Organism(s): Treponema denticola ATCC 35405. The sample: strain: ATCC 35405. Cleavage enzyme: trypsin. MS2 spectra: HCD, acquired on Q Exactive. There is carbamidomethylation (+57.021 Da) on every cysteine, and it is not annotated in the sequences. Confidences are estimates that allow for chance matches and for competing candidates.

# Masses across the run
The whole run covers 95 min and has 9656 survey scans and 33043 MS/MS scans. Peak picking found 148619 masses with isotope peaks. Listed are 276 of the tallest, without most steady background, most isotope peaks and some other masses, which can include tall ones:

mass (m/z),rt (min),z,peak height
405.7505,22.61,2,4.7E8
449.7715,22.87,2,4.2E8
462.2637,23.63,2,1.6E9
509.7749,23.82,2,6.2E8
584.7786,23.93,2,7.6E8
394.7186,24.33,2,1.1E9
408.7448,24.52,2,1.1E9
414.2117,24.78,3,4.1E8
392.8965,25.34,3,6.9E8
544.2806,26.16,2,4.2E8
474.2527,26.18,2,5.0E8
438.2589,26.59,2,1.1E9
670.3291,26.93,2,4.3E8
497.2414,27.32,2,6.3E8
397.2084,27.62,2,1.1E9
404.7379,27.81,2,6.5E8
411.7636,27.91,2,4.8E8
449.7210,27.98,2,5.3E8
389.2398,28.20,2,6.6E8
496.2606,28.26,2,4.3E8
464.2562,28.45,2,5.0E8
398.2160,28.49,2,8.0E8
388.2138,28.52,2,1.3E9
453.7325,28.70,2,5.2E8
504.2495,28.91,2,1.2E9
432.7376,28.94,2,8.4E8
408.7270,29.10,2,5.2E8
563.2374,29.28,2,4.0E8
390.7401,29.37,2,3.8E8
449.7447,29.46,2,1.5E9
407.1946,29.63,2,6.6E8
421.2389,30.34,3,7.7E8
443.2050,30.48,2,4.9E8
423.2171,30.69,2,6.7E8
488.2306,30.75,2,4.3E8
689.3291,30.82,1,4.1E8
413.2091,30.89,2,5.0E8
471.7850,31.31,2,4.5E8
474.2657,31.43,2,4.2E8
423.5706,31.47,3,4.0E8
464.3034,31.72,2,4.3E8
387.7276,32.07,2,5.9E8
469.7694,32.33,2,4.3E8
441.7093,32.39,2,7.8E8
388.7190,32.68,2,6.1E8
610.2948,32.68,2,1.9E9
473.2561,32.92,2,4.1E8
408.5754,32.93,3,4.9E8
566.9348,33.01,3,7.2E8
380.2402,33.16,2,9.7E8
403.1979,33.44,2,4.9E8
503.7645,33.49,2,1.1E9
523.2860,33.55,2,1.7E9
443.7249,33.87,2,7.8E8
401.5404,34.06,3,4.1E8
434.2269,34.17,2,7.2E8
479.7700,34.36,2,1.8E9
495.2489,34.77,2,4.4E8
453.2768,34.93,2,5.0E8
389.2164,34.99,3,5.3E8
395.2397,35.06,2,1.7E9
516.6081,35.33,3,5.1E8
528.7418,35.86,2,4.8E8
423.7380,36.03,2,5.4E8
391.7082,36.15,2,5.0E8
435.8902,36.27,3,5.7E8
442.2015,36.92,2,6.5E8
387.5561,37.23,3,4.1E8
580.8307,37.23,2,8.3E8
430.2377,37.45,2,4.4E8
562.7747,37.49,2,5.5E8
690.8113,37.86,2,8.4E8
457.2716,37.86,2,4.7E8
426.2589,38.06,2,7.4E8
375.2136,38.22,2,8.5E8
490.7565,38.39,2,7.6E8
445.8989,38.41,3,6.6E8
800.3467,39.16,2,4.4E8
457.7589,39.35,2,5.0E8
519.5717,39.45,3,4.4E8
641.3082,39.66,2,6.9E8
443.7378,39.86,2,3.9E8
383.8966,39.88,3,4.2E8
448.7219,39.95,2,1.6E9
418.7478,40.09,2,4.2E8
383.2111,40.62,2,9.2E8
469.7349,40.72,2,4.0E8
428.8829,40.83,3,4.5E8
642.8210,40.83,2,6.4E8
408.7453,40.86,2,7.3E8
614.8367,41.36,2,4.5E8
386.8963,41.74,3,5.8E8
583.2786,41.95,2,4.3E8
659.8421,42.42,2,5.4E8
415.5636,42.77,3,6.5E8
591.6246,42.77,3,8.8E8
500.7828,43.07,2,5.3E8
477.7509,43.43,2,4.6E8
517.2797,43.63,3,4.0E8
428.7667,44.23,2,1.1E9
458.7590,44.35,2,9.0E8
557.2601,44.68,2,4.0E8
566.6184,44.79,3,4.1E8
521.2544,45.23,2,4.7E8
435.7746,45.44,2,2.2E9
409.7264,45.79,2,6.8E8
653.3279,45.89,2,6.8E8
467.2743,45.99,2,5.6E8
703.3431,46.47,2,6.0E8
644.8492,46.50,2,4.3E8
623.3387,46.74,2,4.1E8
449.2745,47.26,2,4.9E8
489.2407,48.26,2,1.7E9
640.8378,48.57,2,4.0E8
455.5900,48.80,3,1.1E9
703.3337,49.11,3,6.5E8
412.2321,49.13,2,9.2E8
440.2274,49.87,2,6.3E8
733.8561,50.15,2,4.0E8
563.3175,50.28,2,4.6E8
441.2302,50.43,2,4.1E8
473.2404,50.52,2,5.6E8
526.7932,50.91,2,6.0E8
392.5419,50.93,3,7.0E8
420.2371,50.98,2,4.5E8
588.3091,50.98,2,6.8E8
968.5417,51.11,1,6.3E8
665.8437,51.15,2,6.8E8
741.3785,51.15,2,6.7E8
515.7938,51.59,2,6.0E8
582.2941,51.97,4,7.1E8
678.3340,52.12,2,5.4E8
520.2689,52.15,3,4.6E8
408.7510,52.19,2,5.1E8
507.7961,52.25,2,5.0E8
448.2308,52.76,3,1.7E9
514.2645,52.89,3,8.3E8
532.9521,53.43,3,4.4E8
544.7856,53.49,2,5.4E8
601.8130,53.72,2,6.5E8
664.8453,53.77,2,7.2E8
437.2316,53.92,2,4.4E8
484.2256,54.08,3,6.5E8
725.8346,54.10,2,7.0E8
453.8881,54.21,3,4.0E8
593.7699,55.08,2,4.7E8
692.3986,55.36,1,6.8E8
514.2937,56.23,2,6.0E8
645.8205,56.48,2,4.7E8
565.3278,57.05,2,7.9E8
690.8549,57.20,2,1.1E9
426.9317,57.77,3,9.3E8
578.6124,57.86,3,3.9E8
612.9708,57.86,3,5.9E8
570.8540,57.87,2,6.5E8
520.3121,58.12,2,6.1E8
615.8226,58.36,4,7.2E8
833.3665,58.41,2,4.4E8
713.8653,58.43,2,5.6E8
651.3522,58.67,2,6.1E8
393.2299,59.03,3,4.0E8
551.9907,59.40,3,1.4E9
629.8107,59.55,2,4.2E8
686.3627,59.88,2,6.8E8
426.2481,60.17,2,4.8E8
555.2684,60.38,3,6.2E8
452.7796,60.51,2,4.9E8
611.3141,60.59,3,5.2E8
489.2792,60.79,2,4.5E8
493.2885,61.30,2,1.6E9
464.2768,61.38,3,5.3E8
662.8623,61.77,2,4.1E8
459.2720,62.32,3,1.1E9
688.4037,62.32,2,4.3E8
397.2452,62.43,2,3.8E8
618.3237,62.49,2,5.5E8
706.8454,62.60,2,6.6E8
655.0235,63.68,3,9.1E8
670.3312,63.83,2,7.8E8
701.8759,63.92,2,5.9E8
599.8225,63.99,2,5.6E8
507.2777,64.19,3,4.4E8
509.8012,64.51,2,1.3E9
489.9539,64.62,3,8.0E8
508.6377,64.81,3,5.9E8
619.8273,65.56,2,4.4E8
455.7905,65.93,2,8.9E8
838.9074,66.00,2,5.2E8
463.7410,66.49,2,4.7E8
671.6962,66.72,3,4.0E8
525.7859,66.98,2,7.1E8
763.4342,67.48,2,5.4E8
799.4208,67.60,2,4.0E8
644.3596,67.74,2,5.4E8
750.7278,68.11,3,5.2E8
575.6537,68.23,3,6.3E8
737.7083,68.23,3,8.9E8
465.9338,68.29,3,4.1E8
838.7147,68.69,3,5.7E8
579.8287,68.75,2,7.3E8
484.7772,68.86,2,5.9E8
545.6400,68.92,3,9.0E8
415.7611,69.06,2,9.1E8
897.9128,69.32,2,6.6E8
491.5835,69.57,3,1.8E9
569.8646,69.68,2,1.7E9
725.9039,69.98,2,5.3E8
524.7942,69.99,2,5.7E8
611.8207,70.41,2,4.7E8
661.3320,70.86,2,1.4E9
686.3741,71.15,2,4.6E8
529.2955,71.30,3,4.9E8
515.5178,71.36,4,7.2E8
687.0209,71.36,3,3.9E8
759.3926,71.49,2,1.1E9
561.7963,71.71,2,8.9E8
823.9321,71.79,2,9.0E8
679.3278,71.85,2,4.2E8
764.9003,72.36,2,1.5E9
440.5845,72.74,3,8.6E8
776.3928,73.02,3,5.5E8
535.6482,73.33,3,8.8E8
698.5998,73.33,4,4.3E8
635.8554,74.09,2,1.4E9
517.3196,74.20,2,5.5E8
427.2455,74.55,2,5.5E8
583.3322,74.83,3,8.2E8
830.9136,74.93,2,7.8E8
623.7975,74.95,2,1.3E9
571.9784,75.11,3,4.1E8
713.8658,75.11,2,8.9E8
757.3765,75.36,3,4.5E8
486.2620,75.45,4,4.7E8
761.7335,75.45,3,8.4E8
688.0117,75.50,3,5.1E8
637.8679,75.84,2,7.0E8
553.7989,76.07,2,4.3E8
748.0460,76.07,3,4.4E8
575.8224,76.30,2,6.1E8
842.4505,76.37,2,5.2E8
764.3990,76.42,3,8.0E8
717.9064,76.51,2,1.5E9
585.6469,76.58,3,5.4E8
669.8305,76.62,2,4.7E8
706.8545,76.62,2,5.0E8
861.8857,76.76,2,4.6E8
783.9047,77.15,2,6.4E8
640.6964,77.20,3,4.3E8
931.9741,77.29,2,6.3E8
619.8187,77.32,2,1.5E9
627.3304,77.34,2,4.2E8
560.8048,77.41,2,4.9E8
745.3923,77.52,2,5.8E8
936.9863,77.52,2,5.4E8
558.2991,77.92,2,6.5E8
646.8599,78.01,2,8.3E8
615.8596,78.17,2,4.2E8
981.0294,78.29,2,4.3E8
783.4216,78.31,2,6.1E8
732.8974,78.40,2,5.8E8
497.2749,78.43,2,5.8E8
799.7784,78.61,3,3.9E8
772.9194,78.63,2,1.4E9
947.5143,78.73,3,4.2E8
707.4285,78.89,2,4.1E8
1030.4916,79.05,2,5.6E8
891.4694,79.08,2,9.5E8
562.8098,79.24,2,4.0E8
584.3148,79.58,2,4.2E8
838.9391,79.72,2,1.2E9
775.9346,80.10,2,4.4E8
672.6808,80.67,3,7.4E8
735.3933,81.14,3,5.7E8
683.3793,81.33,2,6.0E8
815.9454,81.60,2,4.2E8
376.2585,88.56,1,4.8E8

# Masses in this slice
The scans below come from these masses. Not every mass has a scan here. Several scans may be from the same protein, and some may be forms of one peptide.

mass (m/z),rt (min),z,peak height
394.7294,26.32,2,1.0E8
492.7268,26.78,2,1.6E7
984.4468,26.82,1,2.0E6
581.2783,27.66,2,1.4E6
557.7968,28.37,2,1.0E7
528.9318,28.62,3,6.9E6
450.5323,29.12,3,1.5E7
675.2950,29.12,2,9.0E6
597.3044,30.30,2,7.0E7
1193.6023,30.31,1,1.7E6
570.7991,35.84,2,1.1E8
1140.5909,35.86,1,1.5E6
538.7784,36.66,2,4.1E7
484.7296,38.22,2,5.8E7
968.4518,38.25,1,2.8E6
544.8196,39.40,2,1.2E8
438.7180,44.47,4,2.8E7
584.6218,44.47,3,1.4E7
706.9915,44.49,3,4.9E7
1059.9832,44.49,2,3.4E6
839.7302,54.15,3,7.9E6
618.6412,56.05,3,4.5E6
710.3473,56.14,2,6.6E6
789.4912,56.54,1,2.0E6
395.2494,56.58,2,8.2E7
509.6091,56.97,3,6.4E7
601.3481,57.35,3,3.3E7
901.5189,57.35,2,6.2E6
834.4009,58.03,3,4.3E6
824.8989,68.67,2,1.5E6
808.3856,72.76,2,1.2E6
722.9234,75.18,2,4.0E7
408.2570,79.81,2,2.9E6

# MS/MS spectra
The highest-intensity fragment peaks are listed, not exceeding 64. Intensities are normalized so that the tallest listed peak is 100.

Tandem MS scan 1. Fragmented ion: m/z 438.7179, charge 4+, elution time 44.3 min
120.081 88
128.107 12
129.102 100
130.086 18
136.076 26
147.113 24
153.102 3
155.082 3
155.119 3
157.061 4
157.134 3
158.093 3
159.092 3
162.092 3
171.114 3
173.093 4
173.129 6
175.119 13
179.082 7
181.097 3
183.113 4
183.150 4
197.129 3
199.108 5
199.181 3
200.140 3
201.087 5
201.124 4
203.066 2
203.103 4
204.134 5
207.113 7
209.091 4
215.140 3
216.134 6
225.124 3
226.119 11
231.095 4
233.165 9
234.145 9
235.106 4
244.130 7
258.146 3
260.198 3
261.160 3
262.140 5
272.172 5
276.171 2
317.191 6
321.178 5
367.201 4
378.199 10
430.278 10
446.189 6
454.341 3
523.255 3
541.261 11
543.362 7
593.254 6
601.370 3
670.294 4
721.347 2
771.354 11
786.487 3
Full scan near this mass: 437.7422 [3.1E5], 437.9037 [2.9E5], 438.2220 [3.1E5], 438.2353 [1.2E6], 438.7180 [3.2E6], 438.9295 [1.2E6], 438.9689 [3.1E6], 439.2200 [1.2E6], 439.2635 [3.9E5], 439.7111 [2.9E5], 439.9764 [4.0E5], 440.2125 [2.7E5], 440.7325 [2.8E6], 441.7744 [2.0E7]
Putative peptide: LFSDKDFKTEYGSSK
ID confidence: high, 99%
Alternatives: -
From: Lipoprotein (TDE_0626, Q73Q18)
Marked peaks: 120.081 = imm(F) | 129.102 = y1-H2O | 130.086 = y1-NH3 | 136.076 = imm(Y) | 147.113 = y1 | 203.066 = SD internal | 207.113 = FS-CO internal | 216.134 = y2-H2O | 233.165 = a2 | 234.145 = y2 | 235.106 = FS internal | 244.130 = DK internal | 261.160 = b2 | 276.171 = FK internal | 321.178 = y3 | 378.199 = y4 | 446.189 = SDKD internal | 523.255 = y5-H2O | 541.261 = y5 | 771.354 = y7

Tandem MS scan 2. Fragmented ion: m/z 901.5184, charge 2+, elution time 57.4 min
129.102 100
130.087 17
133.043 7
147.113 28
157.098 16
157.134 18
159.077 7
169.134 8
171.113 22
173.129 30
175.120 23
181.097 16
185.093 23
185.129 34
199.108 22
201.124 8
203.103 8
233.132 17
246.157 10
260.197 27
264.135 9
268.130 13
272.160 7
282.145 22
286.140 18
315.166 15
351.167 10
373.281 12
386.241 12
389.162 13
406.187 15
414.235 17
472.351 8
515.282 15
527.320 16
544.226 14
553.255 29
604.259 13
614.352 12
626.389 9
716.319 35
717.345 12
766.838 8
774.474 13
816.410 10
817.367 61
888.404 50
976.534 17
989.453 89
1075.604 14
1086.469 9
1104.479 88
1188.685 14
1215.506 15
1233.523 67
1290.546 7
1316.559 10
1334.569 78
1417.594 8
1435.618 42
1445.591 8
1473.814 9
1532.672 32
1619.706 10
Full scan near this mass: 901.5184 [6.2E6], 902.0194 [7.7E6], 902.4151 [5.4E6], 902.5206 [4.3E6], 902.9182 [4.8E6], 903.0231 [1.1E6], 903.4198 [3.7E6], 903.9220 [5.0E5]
Putative peptide: TVKGEVIVSDSSGAVILK
ID confidence: high, 99%
Alternatives: -
From: Lipoprotein (TDE_0626, Q73Q18)
Marked peaks: 129.102 = y1-H2O | 130.087 = y1-NH3 | 147.113 = y1 | 173.129 = a2 | 201.124 = b2 | 260.197 = y2 | 373.281 = y3 | 386.241 = b4 | 472.351 = y4 | 515.282 = b5 | 614.352 = b6 | 774.474 = y8 | 976.534 = y10 | 1075.604 = y11 | 1188.685 = y12 | 1473.814 = y15

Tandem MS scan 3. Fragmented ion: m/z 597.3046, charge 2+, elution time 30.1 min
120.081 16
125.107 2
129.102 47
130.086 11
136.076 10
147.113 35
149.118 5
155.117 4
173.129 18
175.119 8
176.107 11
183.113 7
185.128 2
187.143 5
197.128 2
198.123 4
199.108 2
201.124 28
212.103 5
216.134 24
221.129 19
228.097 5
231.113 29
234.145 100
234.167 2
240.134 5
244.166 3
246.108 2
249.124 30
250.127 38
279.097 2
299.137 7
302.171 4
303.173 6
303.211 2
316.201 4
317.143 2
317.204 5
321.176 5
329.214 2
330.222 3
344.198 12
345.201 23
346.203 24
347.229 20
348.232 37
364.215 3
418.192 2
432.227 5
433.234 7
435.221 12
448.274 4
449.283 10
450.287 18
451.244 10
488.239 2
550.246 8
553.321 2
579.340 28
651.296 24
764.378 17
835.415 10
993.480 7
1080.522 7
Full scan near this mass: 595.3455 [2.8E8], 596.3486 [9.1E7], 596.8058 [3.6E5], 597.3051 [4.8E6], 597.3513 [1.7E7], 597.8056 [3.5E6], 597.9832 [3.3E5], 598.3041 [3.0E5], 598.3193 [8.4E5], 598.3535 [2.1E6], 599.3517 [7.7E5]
Putative peptide: LSGTALTDNSSK
ID confidence: high, 99%
Alternatives: -
From: Lipoprotein (TDE_0626, Q73Q18)
Marked peaks: 129.102 = y1-H2O | 130.086 = y1-NH3 | 147.113 = y1 | 173.129 = a2 | 183.113 = b2-H2O | 201.124 = b2 | 216.134 = y2-H2O | 228.097 = SGT-H2O internal | 234.145 = y2 | 240.134 = b3-H2O | 246.108 = SGT internal | 317.143 = y6-H2O²⁺ | 321.176 = y3 | 418.192 = y4-NH3 | 435.221 = y4 | 488.239 = y10-H2O²⁺ | 550.246 = y5 | 651.296 = y6 | 764.378 = y7 | 835.415 = y8 | 993.480 = y10 | 1080.522 = y11

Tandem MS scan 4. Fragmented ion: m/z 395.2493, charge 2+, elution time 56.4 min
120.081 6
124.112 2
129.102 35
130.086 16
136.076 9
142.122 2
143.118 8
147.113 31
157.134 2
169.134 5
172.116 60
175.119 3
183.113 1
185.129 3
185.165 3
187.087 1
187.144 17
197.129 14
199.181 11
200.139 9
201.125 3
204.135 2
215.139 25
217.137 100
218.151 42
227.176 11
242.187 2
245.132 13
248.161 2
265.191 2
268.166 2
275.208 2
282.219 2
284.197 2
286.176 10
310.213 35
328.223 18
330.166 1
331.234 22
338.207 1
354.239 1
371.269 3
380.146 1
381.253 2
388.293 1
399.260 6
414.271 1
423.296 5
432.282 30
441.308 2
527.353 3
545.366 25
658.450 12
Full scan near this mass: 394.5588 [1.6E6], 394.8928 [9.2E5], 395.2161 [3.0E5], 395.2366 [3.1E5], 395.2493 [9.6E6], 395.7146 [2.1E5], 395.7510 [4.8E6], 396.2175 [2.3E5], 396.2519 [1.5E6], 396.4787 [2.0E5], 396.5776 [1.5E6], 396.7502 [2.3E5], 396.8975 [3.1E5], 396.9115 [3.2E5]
Putative peptide: MLITLAK
ID confidence: high, 99%
Alternatives: -
From: Lipoprotein (TDE_0626, Q73Q18)
Marked peaks: 129.102 = y1-H2O | 130.086 = y1-NH3 | 147.113 = y1 | 157.134 = LA-CO internal | 185.129 = LA internal | 187.144 = IT-CO internal | 197.129 = IT-H2O internal | 199.181 = LI-CO internal | 200.139 = y2-H2O | 201.125 = y2-NH3 | 215.139 = IT internal | 217.137 = a2 | 218.151 = y2 | 227.176 = LI internal | 245.132 = b2 | 268.166 = TLA-H2O internal | 286.176 = TLA internal | 310.213 = LIT-H2O internal | 328.223 = LIT internal | 331.234 = y3 | 399.260 = ITLA internal | 414.271 = y4-H2O | 432.282 = y4 | 441.308 = LITL internal | 527.353 = y5-H2O | 545.366 = y5 | 658.450 = y6

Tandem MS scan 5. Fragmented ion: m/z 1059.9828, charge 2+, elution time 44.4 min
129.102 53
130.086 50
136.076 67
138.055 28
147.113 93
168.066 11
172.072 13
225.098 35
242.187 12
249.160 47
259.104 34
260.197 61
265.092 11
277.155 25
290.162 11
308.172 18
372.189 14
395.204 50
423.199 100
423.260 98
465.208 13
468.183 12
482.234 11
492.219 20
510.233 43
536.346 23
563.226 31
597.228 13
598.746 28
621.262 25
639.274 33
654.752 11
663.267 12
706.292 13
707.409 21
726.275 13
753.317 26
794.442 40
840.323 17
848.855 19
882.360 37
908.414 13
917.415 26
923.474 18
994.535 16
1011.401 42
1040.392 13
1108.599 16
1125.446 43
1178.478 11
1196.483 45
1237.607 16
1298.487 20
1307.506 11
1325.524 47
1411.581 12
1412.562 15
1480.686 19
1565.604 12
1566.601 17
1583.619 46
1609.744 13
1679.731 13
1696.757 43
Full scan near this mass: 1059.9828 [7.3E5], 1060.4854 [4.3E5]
Putative peptide: DGIHSENEENAESGNIYIK
ID confidence: high, 99%
Alternatives: -
From: Lipoprotein (TDE_0626, Q73Q18)
Marked peaks: 129.102 = y1-H2O | 130.086 = y1-NH3 | 136.076 = imm(Y) | 147.113 = y1 | 172.072 = GN internal | 225.098 = HS internal | 242.187 = y2-H2O | 249.160 = IY-CO internal | 259.104 = SGN internal | 260.197 = y2 | 277.155 = IY internal | 308.172 = GIH internal | 372.189 = SGNI internal | 395.204 = a4 | 423.199 = b4 | 423.260 = y3 | 468.183 = HSEN internal | 482.234 = a5 | 492.219 = b5-H2O | 510.233 = b5 | 536.346 = y4 | 563.226 = b10²⁺ | 598.746 = b11²⁺ | 621.262 = b6-H2O | 639.274 = b6 | 654.752 = b12-NH3²⁺ | 663.267 = b12²⁺ | 707.409 = y6 | 753.317 = b7 | 794.442 = y7 | 848.855 = b16²⁺ | 882.360 = b8 | 908.414 = y16-H2O²⁺ | 917.415 = y16²⁺ | 1011.401 = b9 | 1125.446 = b10 | 1178.478 = b11-H2O | 1196.483 = b11 | 1237.607 = y11 | 1307.506 = b12-H2O | 1325.524 = b12 | 1412.562 = b13 | 1480.686 = y13 | 1565.604 = b15-H2O | 1566.601 = b15-NH3 | 1583.619 = b15 | 1609.744 = y14 | 1679.731 = y15-NH3 | 1696.757 = y15

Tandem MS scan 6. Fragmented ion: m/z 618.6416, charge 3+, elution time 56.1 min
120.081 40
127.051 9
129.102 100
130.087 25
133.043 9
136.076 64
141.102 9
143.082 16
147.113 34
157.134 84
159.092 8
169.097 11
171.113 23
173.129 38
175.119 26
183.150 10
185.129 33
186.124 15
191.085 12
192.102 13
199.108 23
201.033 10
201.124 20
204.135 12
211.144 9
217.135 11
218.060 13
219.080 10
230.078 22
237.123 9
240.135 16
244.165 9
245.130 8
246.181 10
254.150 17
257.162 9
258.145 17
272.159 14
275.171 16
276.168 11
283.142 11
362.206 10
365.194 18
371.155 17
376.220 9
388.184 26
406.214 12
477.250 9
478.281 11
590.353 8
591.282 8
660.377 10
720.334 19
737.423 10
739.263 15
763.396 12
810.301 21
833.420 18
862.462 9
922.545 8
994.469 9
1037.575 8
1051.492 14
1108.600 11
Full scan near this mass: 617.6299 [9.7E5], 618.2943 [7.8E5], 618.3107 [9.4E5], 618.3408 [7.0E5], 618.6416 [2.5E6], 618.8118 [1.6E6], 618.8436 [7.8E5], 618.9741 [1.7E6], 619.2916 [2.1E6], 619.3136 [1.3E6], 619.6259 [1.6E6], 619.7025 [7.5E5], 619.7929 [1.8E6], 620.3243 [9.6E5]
Putative peptide: GCDNVSIADGKFTLTAGK
ID confidence: high, 99%
Alternatives: -
From: Lipoprotein (TDE_0626, Q73Q18)
Marked peaks: 120.081 = imm(F) | 129.102 = y1-H2O | 130.087 = y1-NH3 | 133.043 = imm(C(cam)) | 147.113 = y1 | 186.124 = y2-H2O | 204.135 = y2 | 218.060 = b2 | 257.162 = y3-H2O | 258.145 = y3-NH3 | 275.171 = y3 | 376.220 = y4 | 590.353 = y6 | 737.423 = y7 | 922.545 = y9 | 1108.600 = y11
Looks chimeric with: AISMIENAMQK (2+), giving 185.129 = b2 | 272.159 = b3 | 406.214 = y3 | 477.250 = y4 | 720.334 = y6 | 833.420 = y7 | 1051.492 = y9

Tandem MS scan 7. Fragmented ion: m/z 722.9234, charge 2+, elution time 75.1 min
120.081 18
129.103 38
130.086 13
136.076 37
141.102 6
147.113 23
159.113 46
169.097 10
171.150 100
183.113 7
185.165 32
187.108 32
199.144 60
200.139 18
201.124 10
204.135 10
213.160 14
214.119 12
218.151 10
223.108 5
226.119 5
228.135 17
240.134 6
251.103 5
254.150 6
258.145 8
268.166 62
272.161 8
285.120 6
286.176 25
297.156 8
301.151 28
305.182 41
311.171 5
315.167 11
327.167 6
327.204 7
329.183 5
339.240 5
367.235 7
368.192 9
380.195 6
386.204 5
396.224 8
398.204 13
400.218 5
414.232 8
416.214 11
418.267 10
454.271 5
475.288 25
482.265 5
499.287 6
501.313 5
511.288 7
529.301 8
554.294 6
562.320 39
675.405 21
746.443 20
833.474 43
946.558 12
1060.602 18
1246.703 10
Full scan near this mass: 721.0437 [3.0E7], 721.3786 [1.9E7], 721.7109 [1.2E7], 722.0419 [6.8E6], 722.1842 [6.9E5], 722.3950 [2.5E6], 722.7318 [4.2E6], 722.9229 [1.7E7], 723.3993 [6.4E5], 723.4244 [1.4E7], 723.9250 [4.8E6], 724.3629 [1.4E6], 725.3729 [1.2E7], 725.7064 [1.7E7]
Putative peptide: VVSVNLSALSGISAK
ID confidence: high, 99%
Alternatives: -
From: Lipoprotein (TDE_0626, Q73Q18)
Marked peaks: 129.103 = y1-H2O | 130.086 = y1-NH3 | 147.113 = y1 | 159.113 = VS-CO internal | 169.097 = VS-H2O internal | 171.150 = a2 | 187.108 = VS internal | 199.144 = b2 | 200.139 = y2-H2O | 201.124 = y2-NH3 | 214.119 = VN internal | 218.151 = y2 | 228.135 = NL internal | 240.134 = LSG-H2O internal | 254.150 = LSA-H2O internal | 258.145 = LSG internal | 268.166 = b3-H2O | 272.161 = LSA internal | 286.176 = b3 | 297.156 = NLS-H2O internal | 301.151 = SVN internal | 305.182 = y3 | 315.167 = NLS internal | 327.204 = VNL internal | 329.183 = ALSG internal | 367.235 = b4-H2O | 386.204 = NLSA internal | 400.218 = VSVN internal | 418.267 = y4 | 475.288 = y5 | 482.265 = b5-NH3 | 499.287 = b5 | 562.320 = y6 | 675.405 = y7 | 746.443 = y8 | 833.474 = y9 | 946.558 = y10 | 1060.602 = y11 | 1246.703 = y13

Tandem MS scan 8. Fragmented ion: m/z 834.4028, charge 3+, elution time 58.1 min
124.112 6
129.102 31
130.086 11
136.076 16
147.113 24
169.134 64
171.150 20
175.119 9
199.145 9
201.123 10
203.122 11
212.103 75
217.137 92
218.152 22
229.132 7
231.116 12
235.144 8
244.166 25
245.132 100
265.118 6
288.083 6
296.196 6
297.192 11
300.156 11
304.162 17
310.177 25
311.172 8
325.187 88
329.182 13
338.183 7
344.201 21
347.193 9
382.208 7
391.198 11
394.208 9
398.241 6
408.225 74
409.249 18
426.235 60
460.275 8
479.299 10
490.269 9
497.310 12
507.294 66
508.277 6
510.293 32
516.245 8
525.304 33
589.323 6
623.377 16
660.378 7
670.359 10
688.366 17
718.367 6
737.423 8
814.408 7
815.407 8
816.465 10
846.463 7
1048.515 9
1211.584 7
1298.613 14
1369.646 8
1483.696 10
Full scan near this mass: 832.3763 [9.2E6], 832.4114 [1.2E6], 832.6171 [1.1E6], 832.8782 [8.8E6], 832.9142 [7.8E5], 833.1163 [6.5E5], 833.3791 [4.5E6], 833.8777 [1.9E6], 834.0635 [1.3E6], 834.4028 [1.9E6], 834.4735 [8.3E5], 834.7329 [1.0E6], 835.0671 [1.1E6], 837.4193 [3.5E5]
Putative peptide: IMVVSSDDGLNASYSDKEEIEAK picked at isotope +1
ID confidence: high, 99%
Alternatives: -
From: Lipoprotein (TDE_0626, Q73Q18)
Marked peaks: 129.102 = y1-H2O | 130.086 = y1-NH3 | 136.076 = imm(Y) | 147.113 = y1 | 201.123 = y2-NH3 | 217.137 = a2 | 218.152 = y2 | 245.132 = b2 | 288.083 = DDG internal | 329.182 = y3-H2O | 344.201 = b3 | 347.193 = y3 | 460.275 = y4 | 516.245 = y9-NH3²⁺ | 589.323 = y5 | 718.367 = y6 | 846.463 = y7 | 1048.515 = y9 | 1211.584 = y10 | 1298.613 = y11 | 1369.646 = y12 | 1483.696 = y13

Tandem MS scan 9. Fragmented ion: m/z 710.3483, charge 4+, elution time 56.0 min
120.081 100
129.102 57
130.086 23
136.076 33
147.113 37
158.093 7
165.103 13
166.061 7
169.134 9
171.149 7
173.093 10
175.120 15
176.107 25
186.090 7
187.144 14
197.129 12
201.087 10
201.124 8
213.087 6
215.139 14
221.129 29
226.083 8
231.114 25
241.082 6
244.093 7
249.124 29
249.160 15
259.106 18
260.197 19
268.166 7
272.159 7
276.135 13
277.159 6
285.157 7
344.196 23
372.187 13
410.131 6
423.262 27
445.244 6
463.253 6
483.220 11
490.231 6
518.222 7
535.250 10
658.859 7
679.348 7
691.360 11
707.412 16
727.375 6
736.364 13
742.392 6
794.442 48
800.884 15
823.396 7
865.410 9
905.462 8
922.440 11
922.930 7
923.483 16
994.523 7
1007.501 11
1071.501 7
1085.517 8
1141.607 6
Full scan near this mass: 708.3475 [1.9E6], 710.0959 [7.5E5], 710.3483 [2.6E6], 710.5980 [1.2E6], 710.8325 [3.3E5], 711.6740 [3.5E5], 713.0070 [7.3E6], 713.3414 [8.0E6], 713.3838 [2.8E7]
Putative peptide: FTLTAGKDGIHSENEENAESGNIYIK picked at isotope +1
ID confidence: high, 98%
Alternatives: -
From: Lipoprotein (TDE_0626, Q73Q18)
Marked peaks: 120.081 = imm(F) | 129.102 = y1-H2O | 130.086 = y1-NH3 | 136.076 = imm(Y) | 147.113 = y1 | 158.093 = NA-CO internal | 173.093 = TA internal | 186.090 = NA internal | 187.144 = TL-CO internal | 197.129 = TL-H2O internal | 201.087 = AE internal | 215.139 = TL internal | 221.129 = a2 | 226.083 = EN-H2O internal | 231.114 = b2-H2O | 244.093 = EN internal | 249.124 = b2 | 259.106 = SGN internal | 260.197 = y2 | 285.157 = GNI internal | 344.196 = b3-H2O | 372.187 = AGKD internal | 423.262 = y3 | 445.244 = b4-H2O | 463.253 = b4 | 679.348 = b13²⁺ | 707.412 = y6 | 736.364 = b14²⁺ | 794.442 = y7 | 800.884 = b15²⁺ | 865.410 = b16²⁺ | 905.462 = y8-H2O | 922.440 = b17²⁺ | 923.483 = y8 | 994.523 = y9 | 1141.607 = b11

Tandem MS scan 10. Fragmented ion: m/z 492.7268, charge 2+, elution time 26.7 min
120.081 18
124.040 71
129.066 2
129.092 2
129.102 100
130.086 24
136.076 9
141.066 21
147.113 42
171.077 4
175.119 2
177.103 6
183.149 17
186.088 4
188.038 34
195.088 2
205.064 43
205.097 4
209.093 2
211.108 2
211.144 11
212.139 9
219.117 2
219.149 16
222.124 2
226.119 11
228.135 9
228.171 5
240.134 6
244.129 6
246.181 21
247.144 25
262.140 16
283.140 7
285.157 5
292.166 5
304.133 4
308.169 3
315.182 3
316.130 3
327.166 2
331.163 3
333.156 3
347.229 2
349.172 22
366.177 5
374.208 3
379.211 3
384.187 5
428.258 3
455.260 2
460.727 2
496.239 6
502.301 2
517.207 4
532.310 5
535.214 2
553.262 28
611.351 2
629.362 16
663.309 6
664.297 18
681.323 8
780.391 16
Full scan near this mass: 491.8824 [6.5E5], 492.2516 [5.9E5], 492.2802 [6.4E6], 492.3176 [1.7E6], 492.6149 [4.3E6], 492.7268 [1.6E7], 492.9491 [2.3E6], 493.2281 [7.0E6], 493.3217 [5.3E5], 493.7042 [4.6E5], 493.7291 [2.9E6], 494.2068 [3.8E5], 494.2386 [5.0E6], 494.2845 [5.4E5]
Putative peptide: GM(ox)VQGFSDK
ID confidence: high, 99%
Alternatives: -
From: Lipoprotein (TDE_0626, Q73Q18)
Marked peaks: 120.081 = imm(F) | 129.102 = y1-H2O | 130.086 = y1-NH3 | 141.066 = b2-CH4SO | 147.113 = y1 | 205.064 = b2 | 240.134 = b3-CH4SO | 244.129 = y2-H2O | 262.140 = y2 | 285.157 = VQG internal | 304.133 = b3 | 331.163 = y3-H2O | 333.156 = QGF internal | 349.172 = y3 | 460.727 = p-CH4SO²⁺ | 496.239 = y4 | 553.262 = y5 | 663.309 = y6-H2O | 664.297 = y6-NH3 | 681.323 = y6 | 780.391 = y7

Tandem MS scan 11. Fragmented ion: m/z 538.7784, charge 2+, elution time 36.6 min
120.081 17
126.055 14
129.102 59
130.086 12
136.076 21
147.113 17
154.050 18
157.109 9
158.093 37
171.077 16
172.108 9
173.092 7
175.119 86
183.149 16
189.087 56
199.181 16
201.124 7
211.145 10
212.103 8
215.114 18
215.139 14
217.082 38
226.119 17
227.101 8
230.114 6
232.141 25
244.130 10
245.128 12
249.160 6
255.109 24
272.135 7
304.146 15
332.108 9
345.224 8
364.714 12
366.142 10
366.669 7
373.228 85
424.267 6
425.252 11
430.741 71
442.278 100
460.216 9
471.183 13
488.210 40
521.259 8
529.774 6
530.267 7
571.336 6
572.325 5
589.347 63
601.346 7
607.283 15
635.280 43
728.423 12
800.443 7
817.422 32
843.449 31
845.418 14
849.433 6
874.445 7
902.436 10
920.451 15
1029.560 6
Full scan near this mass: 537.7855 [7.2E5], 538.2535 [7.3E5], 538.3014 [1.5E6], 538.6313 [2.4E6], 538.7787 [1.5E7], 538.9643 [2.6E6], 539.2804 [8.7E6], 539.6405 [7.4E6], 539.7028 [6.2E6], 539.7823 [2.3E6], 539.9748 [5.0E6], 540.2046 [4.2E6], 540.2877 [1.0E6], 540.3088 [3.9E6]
Putative peptide: SEDRFPIGR
ID confidence: high, 99%
Alternatives: -
From: Lipoprotein (TDE_0626, Q73Q18)
Marked peaks: 120.081 = imm(F) | 157.109 = y1-H2O | 158.093 = y1-NH3 | 175.119 = y1 | 183.149 = PI-CO internal | 189.087 = a2 | 211.145 = PI internal | 215.114 = y2-NH3 | 217.082 = b2 | 232.141 = y2 | 245.128 = FP internal | 272.135 = DR internal | 332.108 = b3 | 345.224 = y3 | 364.714 = y6-NH3²⁺ | 366.669 = b6²⁺ | 373.228 = y6²⁺ | 424.267 = y4-H2O | 425.252 = y4-NH3 | 430.741 = y7²⁺ | 442.278 = y4 | 460.216 = a4 | 471.183 = b4-NH3 | 488.210 = b4 | 529.774 = p-H2O²⁺ | 530.267 = p-NH3²⁺ | 572.325 = y5-NH3 | 589.347 = y5 | 607.283 = a5 | 635.280 = b5 | 728.423 = y6-NH3 | 817.422 = a7 | 843.449 = y7-NH3 | 845.418 = b7 | 874.445 = a8 | 902.436 = b8

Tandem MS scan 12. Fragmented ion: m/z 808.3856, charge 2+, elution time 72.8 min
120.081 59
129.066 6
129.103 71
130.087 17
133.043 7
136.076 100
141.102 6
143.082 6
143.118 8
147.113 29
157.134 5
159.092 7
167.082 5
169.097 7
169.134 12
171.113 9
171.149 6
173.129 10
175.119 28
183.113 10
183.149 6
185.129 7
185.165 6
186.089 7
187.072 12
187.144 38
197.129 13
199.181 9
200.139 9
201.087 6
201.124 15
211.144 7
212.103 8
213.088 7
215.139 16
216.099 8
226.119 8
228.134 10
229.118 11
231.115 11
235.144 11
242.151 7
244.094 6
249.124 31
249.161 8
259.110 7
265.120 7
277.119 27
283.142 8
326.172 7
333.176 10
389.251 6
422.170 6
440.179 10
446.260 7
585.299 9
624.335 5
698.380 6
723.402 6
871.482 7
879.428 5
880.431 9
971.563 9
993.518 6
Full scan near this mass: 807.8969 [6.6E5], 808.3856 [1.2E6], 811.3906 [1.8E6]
Putative peptide: ADEGMEALTININ(-nh3)GGK
ID confidence: very low, 15%
Alternatives: ADEGMEALTIN(-nh3)INGGK (very low, 15%); anything else (medium, 70%)
From: Lipoprotein (TDE_0626, Q73Q18), if the peptide is right
Marked peaks, taking the likeliest candidate: 129.103 = y1-H2O | 130.087 = y1-NH3 | 147.113 = y1 | 187.072 = b2 | 585.299 = y6 | 698.380 = y7

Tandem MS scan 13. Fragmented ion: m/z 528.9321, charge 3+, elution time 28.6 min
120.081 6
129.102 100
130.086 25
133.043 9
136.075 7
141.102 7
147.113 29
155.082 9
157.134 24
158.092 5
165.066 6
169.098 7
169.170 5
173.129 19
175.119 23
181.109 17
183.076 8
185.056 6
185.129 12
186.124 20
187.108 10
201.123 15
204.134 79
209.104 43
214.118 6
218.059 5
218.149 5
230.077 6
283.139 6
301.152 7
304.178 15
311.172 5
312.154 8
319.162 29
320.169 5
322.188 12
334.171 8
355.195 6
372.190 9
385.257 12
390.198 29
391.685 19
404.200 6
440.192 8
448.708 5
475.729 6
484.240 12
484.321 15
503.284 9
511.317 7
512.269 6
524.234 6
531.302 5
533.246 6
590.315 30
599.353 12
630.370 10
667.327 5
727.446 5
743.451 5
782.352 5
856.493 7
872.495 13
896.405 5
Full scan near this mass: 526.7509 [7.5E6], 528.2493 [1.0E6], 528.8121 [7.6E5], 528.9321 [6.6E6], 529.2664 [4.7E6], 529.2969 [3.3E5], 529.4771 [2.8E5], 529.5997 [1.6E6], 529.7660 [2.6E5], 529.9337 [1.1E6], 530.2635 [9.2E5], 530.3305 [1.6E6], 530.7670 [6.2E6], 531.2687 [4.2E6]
Putative peptide: HALKGCDNVSIADGK
ID confidence: high, 99%
Alternatives: -
From: Lipoprotein (TDE_0626, Q73Q18)
Marked peaks: 129.102 = y1-H2O | 130.086 = y1-NH3 | 133.043 = imm(C(cam)) | 147.113 = y1 | 157.134 = AL-CO internal | 173.129 = SI-CO internal | 181.109 = a2 | 185.129 = AL internal | 186.124 = y2-H2O | 187.108 = y2-NH3 | 201.123 = SI internal | 204.134 = y2 | 209.104 = b2 | 214.118 = NV internal | 218.059 = GC internal | 230.077 = DN internal | 301.152 = y3-H2O | 304.178 = b3-H2O | 319.162 = y3 | 322.188 = b3 | 334.171 = b6²⁺ | 372.190 = y4-H2O | 390.198 = y4 | 391.685 = b7²⁺ | 440.192 = b8-NH3²⁺ | 448.708 = b8²⁺ | 503.284 = y5 | 533.246 = b10-NH3²⁺ | 590.315 = y6 | 896.405 = b8

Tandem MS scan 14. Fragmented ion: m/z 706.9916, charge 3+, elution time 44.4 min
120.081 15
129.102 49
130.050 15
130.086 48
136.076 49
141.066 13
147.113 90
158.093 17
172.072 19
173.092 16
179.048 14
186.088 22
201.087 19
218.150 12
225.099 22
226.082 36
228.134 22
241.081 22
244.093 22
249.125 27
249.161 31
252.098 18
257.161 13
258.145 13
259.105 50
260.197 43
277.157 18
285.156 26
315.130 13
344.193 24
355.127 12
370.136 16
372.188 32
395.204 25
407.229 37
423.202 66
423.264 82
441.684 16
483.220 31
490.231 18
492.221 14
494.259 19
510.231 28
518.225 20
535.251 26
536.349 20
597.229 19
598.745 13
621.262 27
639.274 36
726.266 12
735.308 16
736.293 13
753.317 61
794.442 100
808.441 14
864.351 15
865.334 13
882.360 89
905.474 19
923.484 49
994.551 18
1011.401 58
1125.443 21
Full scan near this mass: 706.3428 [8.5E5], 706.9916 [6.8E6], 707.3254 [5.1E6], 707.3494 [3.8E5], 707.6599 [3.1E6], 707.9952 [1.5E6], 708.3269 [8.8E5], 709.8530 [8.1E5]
Same neutral mass as scan 5, at another charge and at about the same time. The peaks in common include that scan's b9, b10, b11²⁺, y1, y2, y3, y4 and y7.
Putative peptide: DGIHSENEENAESGNIYIK
ID confidence: high, 99%
Alternatives: -
From: Lipoprotein (TDE_0626, Q73Q18)
Marked peaks: 129.102 = y1-H2O | 130.086 = y1-NH3 | 136.076 = imm(Y) | 147.113 = y1 | 158.093 = NA-CO internal | 172.072 = GN internal | 173.092 = AE-CO internal | 186.088 = NA internal | 201.087 = AE internal | 225.099 = HS internal | 226.082 = EN-H2O internal | 228.134 = NI internal | 244.093 = EN internal | 249.161 = IY-CO internal | 258.145 = a3 | 259.105 = SGN internal | 260.197 = y2 | 277.157 = IY internal | 285.156 = GNI internal | 315.130 = ENA internal | 372.188 = SGNI internal | 395.204 = a4 | 423.202 = b4 | 423.264 = y3 | 441.684 = b8²⁺ | 492.221 = b5-H2O | 510.231 = b5 | 536.349 = y4 | 598.745 = b11²⁺ | 621.262 = b6-H2O | 639.274 = b6 | 735.308 = b7-H2O | 736.293 = b7-NH3 | 753.317 = b7 | 794.442 = y7 | 864.351 = b8-H2O | 865.334 = b8-NH3 | 882.360 = b8 | 905.474 = y8-H2O | 923.484 = y8 | 1011.401 = b9 | 1125.443 = b10

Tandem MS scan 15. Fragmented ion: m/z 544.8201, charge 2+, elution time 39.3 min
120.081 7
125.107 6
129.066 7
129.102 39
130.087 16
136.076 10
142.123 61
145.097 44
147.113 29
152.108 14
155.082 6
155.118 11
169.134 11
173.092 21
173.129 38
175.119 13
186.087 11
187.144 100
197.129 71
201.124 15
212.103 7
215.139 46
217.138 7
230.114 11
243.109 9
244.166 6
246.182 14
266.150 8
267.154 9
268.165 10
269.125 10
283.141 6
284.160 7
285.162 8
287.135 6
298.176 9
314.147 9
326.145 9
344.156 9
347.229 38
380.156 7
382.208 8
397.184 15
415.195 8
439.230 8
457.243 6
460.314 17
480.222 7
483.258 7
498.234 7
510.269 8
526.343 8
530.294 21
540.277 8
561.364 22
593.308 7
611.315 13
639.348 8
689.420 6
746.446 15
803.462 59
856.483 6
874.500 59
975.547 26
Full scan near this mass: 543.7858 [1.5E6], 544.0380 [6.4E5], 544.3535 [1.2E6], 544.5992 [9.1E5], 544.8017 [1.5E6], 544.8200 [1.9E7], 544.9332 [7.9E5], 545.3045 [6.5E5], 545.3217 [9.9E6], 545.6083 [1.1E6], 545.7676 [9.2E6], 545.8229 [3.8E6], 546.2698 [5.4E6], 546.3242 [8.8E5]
Putative peptide: ITAGGQTLTVK
ID confidence: high, 99%
Alternatives: -
From: Lipoprotein (TDE_0626, Q73Q18)
Marked peaks: 129.066 = AG internal | 129.102 = y1-H2O | 130.087 = y1-NH3 | 145.097 = TA-CO internal | 147.113 = y1 | 155.082 = TA-H2O internal | 173.092 = TA internal | 173.129 = TV-CO internal | 186.087 = GQ internal | 187.144 = a2 | 197.129 = b2-H2O | 201.124 = TV internal | 212.103 = QT-H2O internal | 215.139 = b2 | 230.114 = QT internal | 243.109 = GGQ internal | 246.182 = y2 | 268.165 = b3-H2O | 269.125 = GQT-H2O internal | 287.135 = GQT internal | 314.147 = AGGQ internal | 344.156 = GGQT internal | 347.229 = y3 | 382.208 = b5-H2O | 460.314 = y4 | 510.269 = b6-H2O | 561.364 = y5 | 611.315 = b7-H2O | 689.420 = y6 | 746.446 = y7 | 803.462 = y8 | 856.483 = y9-H2O | 874.500 = y9 | 975.547 = y10

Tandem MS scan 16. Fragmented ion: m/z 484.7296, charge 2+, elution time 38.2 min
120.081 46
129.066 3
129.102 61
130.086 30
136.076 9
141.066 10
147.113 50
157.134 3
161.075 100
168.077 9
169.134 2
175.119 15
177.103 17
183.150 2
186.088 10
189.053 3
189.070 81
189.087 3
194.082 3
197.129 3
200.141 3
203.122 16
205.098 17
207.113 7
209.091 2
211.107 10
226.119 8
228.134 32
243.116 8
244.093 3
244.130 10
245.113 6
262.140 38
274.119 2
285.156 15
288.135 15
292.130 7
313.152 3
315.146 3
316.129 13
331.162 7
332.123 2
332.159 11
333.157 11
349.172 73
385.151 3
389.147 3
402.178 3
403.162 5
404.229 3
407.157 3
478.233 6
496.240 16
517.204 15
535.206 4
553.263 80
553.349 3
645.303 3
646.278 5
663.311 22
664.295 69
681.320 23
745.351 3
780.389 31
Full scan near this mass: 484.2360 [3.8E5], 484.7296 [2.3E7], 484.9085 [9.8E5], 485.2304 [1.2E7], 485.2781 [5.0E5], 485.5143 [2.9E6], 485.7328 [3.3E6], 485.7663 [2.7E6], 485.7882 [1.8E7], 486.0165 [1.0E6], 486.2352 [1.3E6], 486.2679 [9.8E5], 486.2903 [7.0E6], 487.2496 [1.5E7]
Relative to scan 10, this peptide measures about 15.99 Da lighter. The peaks in common include scan 10's y1, y2, y3, y4, y5, y6 and y7. Moved by the same mass: that scan's b2 to 189.070, b3 to 288.135.
Putative peptide: GMVQGFSDK
ID confidence: high, 99%
Alternatives: -
From: Lipoprotein (TDE_0626, Q73Q18)
Marked peaks: 120.081 = imm(F) | 129.102 = y1-H2O | 130.086 = y1-NH3 | 147.113 = y1 | 161.075 = a2 | 177.103 = GF-CO internal | 186.088 = QG internal | 189.070 = b2 | 200.141 = VQ-CO internal | 205.098 = GF internal | 228.134 = VQ internal | 244.130 = y2-H2O | 245.113 = y2-NH3 | 262.140 = y2 | 274.119 = GFS-H2O internal | 285.156 = VQG internal | 288.135 = b3 | 292.130 = GFS internal | 331.162 = y3-H2O | 332.159 = y6-H2O²⁺ | 333.157 = QGF internal | 349.172 = y3 | 407.157 = GFSD internal | 478.233 = y4-H2O | 496.240 = y4 | 553.263 = y5 | 663.311 = y6-H2O | 664.295 = y6-NH3 | 681.320 = y6 | 780.389 = y7

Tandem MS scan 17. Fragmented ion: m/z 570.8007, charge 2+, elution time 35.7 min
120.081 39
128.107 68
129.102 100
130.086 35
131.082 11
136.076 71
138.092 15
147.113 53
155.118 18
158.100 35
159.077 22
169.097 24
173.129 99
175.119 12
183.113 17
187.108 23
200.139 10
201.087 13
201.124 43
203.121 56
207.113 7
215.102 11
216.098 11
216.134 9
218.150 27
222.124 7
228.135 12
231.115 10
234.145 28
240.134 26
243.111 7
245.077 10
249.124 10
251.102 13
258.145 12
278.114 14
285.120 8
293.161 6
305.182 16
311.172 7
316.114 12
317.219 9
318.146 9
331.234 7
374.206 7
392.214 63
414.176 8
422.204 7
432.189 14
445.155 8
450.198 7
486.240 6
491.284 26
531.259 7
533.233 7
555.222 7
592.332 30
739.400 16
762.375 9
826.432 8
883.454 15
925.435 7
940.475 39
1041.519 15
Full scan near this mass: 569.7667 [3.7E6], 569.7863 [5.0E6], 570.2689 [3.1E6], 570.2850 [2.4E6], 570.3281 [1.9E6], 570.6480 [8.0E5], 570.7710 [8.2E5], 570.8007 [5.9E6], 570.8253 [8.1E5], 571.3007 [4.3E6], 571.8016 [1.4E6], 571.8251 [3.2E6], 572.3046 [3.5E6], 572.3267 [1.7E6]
Putative peptide: VTGGSFTVSASK
ID confidence: high, 99%
Alternatives: -
From: Lipoprotein (TDE_0626, Q73Q18)
Marked peaks: 120.081 = imm(F) | 129.102 = y1-H2O | 130.086 = y1-NH3 | 131.082 = TG-CO internal | 147.113 = y1 | 159.077 = TG internal | 169.097 = VS-H2O internal | 173.129 = a2 | 183.113 = b2-H2O | 187.108 = VS internal | 201.124 = b2 | 216.098 = TGG internal | 216.134 = y2-H2O | 231.115 = FT-H2O internal | 234.145 = y2 | 240.134 = b3-H2O | 249.124 = FT internal | 258.145 = b3 | 305.182 = y3 | 374.206 = y4-H2O | 392.214 = y4 | 491.284 = y5 | 531.259 = b6-H2O | 592.332 = y6 | 739.400 = y7 | 826.432 = y8 | 883.454 = y9 | 940.475 = y10 | 1041.519 = y11

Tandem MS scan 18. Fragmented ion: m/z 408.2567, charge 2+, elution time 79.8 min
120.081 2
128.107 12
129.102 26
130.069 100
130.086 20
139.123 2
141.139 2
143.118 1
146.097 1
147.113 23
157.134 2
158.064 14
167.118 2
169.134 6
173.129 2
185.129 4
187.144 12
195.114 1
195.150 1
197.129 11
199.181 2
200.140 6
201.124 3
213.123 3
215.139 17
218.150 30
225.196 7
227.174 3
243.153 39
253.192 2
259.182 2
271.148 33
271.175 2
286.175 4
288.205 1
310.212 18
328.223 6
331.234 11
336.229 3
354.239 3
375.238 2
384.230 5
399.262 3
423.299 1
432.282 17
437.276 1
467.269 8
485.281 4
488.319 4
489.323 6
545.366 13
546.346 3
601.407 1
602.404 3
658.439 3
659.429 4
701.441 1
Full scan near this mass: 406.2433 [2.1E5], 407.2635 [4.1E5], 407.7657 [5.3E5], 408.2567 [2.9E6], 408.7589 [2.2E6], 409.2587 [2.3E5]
Compared with scan 4, the neutral mass is about 26.01 Da heavier. Shared peaks include scan 4's y1, y2, y3, y4 and y5. Shifted by that mass: scan 4's b2 to 271.148.
Putative peptide: (+26)-MLITLAK
ID confidence: fairly high, 90%
Alternatives: -
From: Lipoprotein (TDE_0626, Q73Q18)
Marked peaks: 129.102 = y1-H2O | 130.069 = a1 | 130.086 = y1-NH3 | 147.113 = y1 | 157.134 = LA-CO internal | 158.064 = b1 | 185.129 = LA internal | 187.144 = IT-CO internal | 197.129 = IT-H2O internal | 199.181 = LI-CO internal | 200.140 = y2-H2O | 201.124 = y2-NH3 | 215.139 = IT internal | 218.150 = y2 | 227.174 = LI internal | 243.153 = a2 | 271.148 = b2 | 286.175 = TLA internal | 310.212 = LIT-H2O internal | 328.223 = LIT internal | 331.234 = y3 | 384.230 = b3 | 399.262 = ITLA internal | 432.282 = y4 | 467.269 = b4-H2O | 485.281 = b4 | 545.366 = y5

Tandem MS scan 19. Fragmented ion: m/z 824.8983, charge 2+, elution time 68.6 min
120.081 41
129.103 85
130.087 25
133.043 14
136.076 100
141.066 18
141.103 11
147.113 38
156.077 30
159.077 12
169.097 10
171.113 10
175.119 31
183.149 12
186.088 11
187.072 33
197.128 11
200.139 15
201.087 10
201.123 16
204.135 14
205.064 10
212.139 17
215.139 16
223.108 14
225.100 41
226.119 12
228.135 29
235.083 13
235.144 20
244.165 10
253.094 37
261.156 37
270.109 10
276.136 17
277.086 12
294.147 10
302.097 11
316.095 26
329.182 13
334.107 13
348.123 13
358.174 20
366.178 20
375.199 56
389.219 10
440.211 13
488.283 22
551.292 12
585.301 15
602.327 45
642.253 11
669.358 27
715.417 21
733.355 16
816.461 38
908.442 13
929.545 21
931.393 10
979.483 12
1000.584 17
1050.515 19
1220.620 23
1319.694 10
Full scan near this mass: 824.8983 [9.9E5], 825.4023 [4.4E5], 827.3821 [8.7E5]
Putative peptide: ADEGM(ox)EALTININGGK
ID confidence: high, 99%
Alternatives: -
From: Lipoprotein (TDE_0626, Q73Q18)
Marked peaks: 129.103 = y1-H2O | 130.087 = y1-NH3 | 147.113 = y1 | 159.077 = a2 | 187.072 = b2 | 204.135 = y2 | 261.156 = y3 | 302.097 = DEG internal | 316.095 = EGM(ox)-H2O internal | 329.182 = TIN internal | 334.107 = EGM(ox) internal | 348.123 = M(ox)EA internal | 358.174 = y4-NH3 | 375.199 = y4 | 488.283 = y5 | 585.301 = y6-NH3 | 602.327 = y6 | 715.417 = y7 | 816.461 = y8 | 929.545 = y9 | 1000.584 = y10

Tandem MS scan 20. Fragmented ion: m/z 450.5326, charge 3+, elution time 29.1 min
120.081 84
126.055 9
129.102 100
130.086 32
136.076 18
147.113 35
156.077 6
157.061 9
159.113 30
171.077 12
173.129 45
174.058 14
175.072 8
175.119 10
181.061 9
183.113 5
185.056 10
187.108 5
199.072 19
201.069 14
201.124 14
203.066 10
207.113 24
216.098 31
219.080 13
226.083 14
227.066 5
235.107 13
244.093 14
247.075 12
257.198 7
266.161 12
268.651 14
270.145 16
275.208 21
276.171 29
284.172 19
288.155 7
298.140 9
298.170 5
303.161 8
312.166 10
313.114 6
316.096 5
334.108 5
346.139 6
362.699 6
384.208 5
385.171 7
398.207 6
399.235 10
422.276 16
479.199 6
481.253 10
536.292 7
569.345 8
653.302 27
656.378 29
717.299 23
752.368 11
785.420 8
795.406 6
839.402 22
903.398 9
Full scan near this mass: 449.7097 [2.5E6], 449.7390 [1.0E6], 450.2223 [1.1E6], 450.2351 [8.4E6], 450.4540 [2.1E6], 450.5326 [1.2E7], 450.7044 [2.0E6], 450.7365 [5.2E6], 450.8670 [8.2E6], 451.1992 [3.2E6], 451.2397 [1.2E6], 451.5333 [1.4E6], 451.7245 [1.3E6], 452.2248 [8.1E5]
Putative peptide: MDSISVGDNM(ox)HK
ID confidence: high, 99%
Alternatives: -
From: Lipoprotein (TDE_0626, Q73Q18)
Marked peaks: 129.102 = y1-H2O | 130.086 = y1-NH3 | 147.113 = y1 | 219.080 = a2 | 247.075 = b2 | 266.161 = y2-H2O | 284.172 = y2 | 316.096 = b3-H2O | 334.108 = b3 | 481.253 = y4-CH4SO | 653.302 = y6-CH4SO | 717.299 = y6 | 752.368 = y7-CH4SO | 839.402 = y8-CH4SO | 903.398 = y8

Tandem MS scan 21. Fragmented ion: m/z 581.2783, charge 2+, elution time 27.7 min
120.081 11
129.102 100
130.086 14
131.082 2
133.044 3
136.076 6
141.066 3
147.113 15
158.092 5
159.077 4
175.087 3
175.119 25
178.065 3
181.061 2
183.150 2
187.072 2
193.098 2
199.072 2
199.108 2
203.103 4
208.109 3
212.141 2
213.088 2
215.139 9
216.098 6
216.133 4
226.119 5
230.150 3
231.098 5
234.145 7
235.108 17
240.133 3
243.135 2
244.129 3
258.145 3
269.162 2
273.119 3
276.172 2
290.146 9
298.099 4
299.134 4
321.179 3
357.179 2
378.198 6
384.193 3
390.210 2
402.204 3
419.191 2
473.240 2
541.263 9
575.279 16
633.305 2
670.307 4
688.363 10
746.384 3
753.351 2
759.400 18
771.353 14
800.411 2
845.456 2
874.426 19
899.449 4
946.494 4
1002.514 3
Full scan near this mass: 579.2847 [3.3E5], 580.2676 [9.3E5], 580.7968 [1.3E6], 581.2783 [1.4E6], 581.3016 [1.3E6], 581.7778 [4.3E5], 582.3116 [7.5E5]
Compared with scan 1, this peptide measures about 590.30 Da lighter. Recurring here: that scan's y1, y2, y3, y4, y5 and y7.
Putative peptide: DFKTEYGSSK
ID confidence: high, 99%
Alternatives: -
From: Lipoprotein (TDE_0626, Q73Q18)
Marked peaks: 120.081 = imm(F) | 129.102 = y1-H2O | 130.086 = y1-NH3 | 136.076 = imm(Y) | 147.113 = y1 | 216.133 = y2-H2O | 234.145 = y2 | 235.108 = a2 | 321.179 = y3 | 378.198 = y4 | 541.263 = y5 | 670.307 = y6 | 771.353 = y7 | 899.449 = y8
Looks chimeric with: GTKDALGVEDR (2+), giving 159.077 = b2 | 175.119 = y1 | 290.146 = y2 | 419.191 = y3 | 473.240 = b5 | 575.279 = y5 | 688.363 = y6 | 759.400 = y7 | 874.426 = y8

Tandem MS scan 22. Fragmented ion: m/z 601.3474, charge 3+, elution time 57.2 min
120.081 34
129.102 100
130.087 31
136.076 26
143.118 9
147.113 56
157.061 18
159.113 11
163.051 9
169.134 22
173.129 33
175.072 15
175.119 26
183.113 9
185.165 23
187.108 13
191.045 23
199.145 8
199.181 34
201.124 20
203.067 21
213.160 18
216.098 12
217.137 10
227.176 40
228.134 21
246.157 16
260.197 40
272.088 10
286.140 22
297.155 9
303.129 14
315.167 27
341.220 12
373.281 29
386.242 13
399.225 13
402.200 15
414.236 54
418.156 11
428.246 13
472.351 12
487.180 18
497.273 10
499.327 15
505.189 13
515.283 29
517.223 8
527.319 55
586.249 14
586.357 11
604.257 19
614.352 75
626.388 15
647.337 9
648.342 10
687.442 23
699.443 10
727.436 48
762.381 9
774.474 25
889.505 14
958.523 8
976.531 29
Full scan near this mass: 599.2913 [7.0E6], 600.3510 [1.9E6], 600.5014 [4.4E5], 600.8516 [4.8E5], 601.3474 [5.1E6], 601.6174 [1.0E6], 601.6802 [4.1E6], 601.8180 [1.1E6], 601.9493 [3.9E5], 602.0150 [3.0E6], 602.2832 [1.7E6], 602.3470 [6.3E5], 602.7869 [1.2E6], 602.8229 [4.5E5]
Same neutral mass as scan 2, at another charge and at about the same time. Recurring here: scan 2's b5, b6, y1, y2, y3, y4, y8 and y10.
Putative peptide: TVKGEVIVSDSSGAVILK
ID confidence: high, 99%
Alternatives: -
From: Lipoprotein (TDE_0626, Q73Q18)
Marked peaks: 129.102 = y1-H2O | 130.087 = y1-NH3 | 147.113 = y1 | 173.129 = a2 | 183.113 = b2-H2O | 201.124 = b2 | 216.098 = SGA internal | 228.134 = GAV internal | 260.197 = y2 | 286.140 = GEV internal | 297.155 = KGE-H2O internal | 303.129 = SSGA internal | 315.167 = KGE internal | 341.220 = GAVI internal | 373.281 = y3 | 386.242 = b4 | 399.225 = GEVI internal | 414.236 = VKGE internal | 472.351 = y4 | 497.273 = b5-H2O | 515.283 = b5 | 586.357 = a6 | 614.352 = b6 | 687.442 = y7 | 699.443 = a7 | 727.436 = b7 | 774.474 = y8 | 889.505 = y9 | 958.523 = y10-H2O | 976.531 = y10

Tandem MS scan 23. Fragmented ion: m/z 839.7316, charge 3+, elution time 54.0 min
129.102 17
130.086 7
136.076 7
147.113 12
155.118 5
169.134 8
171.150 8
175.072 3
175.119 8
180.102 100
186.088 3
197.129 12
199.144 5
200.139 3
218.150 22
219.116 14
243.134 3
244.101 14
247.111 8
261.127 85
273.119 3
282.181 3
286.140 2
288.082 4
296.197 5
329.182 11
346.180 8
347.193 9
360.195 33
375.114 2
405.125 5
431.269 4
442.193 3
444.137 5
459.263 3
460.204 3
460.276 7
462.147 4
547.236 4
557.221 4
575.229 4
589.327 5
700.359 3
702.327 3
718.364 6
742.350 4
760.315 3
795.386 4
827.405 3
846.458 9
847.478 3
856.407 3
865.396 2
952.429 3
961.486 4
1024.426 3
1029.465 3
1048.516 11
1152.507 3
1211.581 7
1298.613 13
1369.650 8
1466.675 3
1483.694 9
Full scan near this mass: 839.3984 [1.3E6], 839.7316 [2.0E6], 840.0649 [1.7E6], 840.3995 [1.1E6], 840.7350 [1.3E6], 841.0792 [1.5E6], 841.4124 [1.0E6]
Putative peptide: IM(ox)VVSSDDGLNASYSDKEEIEAK picked at isotope +1
ID confidence: high, 99%
Alternatives: -
From: Lipoprotein (TDE_0626, Q73Q18)
Marked peaks: 129.102 = y1-H2O | 130.086 = y1-NH3 | 136.076 = imm(Y) | 147.113 = y1 | 171.150 = VV-CO internal | 175.072 = SS internal | 186.088 = NA internal | 197.129 = b2-CH4SO | 199.144 = VV internal | 200.139 = y2-H2O | 218.150 = y2 | 219.116 = M(ox)V-CO internal | 243.134 = EI internal | 247.111 = M(ox)V internal | 261.127 = b2 | 273.119 = NAS internal | 286.140 = DGL internal | 288.082 = DDG internal | 296.197 = b3-CH4SO | 329.182 = y3-H2O | 346.180 = M(ox)VV internal | 347.193 = y3 | 360.195 = b3 | 375.114 = SDDG internal | 405.125 = SSDD internal | 431.269 = a4 | 459.263 = b4 | 460.204 = SDKE internal | 460.276 = y4 | 718.364 = y6 | 742.350 = y13²⁺ | 827.405 = y15²⁺ | 846.458 = y7 | 856.407 = b9-CH4SO | 961.486 = y8 | 1029.465 = y19²⁺ | 1048.516 = y9 | 1211.581 = y10 | 1298.613 = y11 | 1369.650 = y12 | 1466.675 = y13-NH3 | 1483.694 = y13

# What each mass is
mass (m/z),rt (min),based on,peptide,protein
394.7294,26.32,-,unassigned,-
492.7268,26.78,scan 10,GM(ox)VQGFSDK,Lipoprotein (Q73Q18)
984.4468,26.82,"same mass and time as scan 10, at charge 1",GM(ox)VQGFSDK,Lipoprotein (Q73Q18)
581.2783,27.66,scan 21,DFKTEYGSSK,Lipoprotein (Q73Q18)
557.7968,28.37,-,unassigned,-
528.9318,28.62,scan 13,HALKGCDNVSIADGK,Lipoprotein (Q73Q18)
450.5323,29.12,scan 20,MDSISVGDNM(ox)HK,Lipoprotein (Q73Q18)
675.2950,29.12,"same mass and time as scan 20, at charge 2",MDSISVGDNM(ox)HK,Lipoprotein (Q73Q18)
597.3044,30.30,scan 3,LSGTALTDNSSK,Lipoprotein (Q73Q18)
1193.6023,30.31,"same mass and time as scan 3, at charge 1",LSGTALTDNSSK,Lipoprotein (Q73Q18)
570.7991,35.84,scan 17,VTGGSFTVSASK,Lipoprotein (Q73Q18)
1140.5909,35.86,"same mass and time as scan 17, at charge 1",VTGGSFTVSASK,Lipoprotein (Q73Q18)
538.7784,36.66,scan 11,SEDRFPIGR,Lipoprotein (Q73Q18)
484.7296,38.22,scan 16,GMVQGFSDK,Lipoprotein (Q73Q18)
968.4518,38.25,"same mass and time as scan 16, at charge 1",GMVQGFSDK,Lipoprotein (Q73Q18)
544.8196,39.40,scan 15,ITAGGQTLTVK,Lipoprotein (Q73Q18)
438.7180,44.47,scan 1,LFSDKDFKTEYGSSK,Lipoprotein (Q73Q18)
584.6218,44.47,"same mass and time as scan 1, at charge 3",LFSDKDFKTEYGSSK,Lipoprotein (Q73Q18)
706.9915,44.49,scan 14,DGIHSENEENAESGNIYIK,Lipoprotein (Q73Q18)
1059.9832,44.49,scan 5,DGIHSENEENAESGNIYIK,Lipoprotein (Q73Q18)
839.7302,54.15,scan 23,IM(ox)VVSSDDGLNASYSDKEEIEAK picked at isotope +1,Lipoprotein (Q73Q18)
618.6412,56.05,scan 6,GCDNVSIADGKFTLTAGK,Lipoprotein (Q73Q18)
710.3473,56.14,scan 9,FTLTAGKDGIHSENEENAESGNIYIK picked at isotope +1,Lipoprotein (Q73Q18)
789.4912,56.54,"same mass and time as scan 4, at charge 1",MLITLAK,Lipoprotein (Q73Q18)
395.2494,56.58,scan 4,MLITLAK,Lipoprotein (Q73Q18)
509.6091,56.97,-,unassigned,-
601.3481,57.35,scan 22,TVKGEVIVSDSSGAVILK,Lipoprotein (Q73Q18)
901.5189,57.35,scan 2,TVKGEVIVSDSSGAVILK,Lipoprotein (Q73Q18)
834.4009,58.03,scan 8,IMVVSSDDGLNASYSDKEEIEAK picked at isotope +1,Lipoprotein (Q73Q18)
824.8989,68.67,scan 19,ADEGM(ox)EALTININGGK,Lipoprotein (Q73Q18)
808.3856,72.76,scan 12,ADEGMEALTININ(-nh3)GGK (only a guess),"Lipoprotein (Q73Q18), if the peptide is right"
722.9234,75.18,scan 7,VVSVNLSALSGISAK,Lipoprotein (Q73Q18)
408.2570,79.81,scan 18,(+26)-MLITLAK,Lipoprotein (Q73Q18)

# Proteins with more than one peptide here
- Scans 1, 2, 3, 4, 5, 6, 7, 8, 9, 10, 11, 13, 14, 15, 16, 17, 18, 19, 20, 21, 22 and 23: 17 peptides of Lipoprotein (TDE_0626, Q73Q18). These scans cover residues 25-33, 49-78, 141-147, 203-255, 286-336, 417-425, 438-455 and 480-502 of its 504 residues. Scan 12 may belong here too.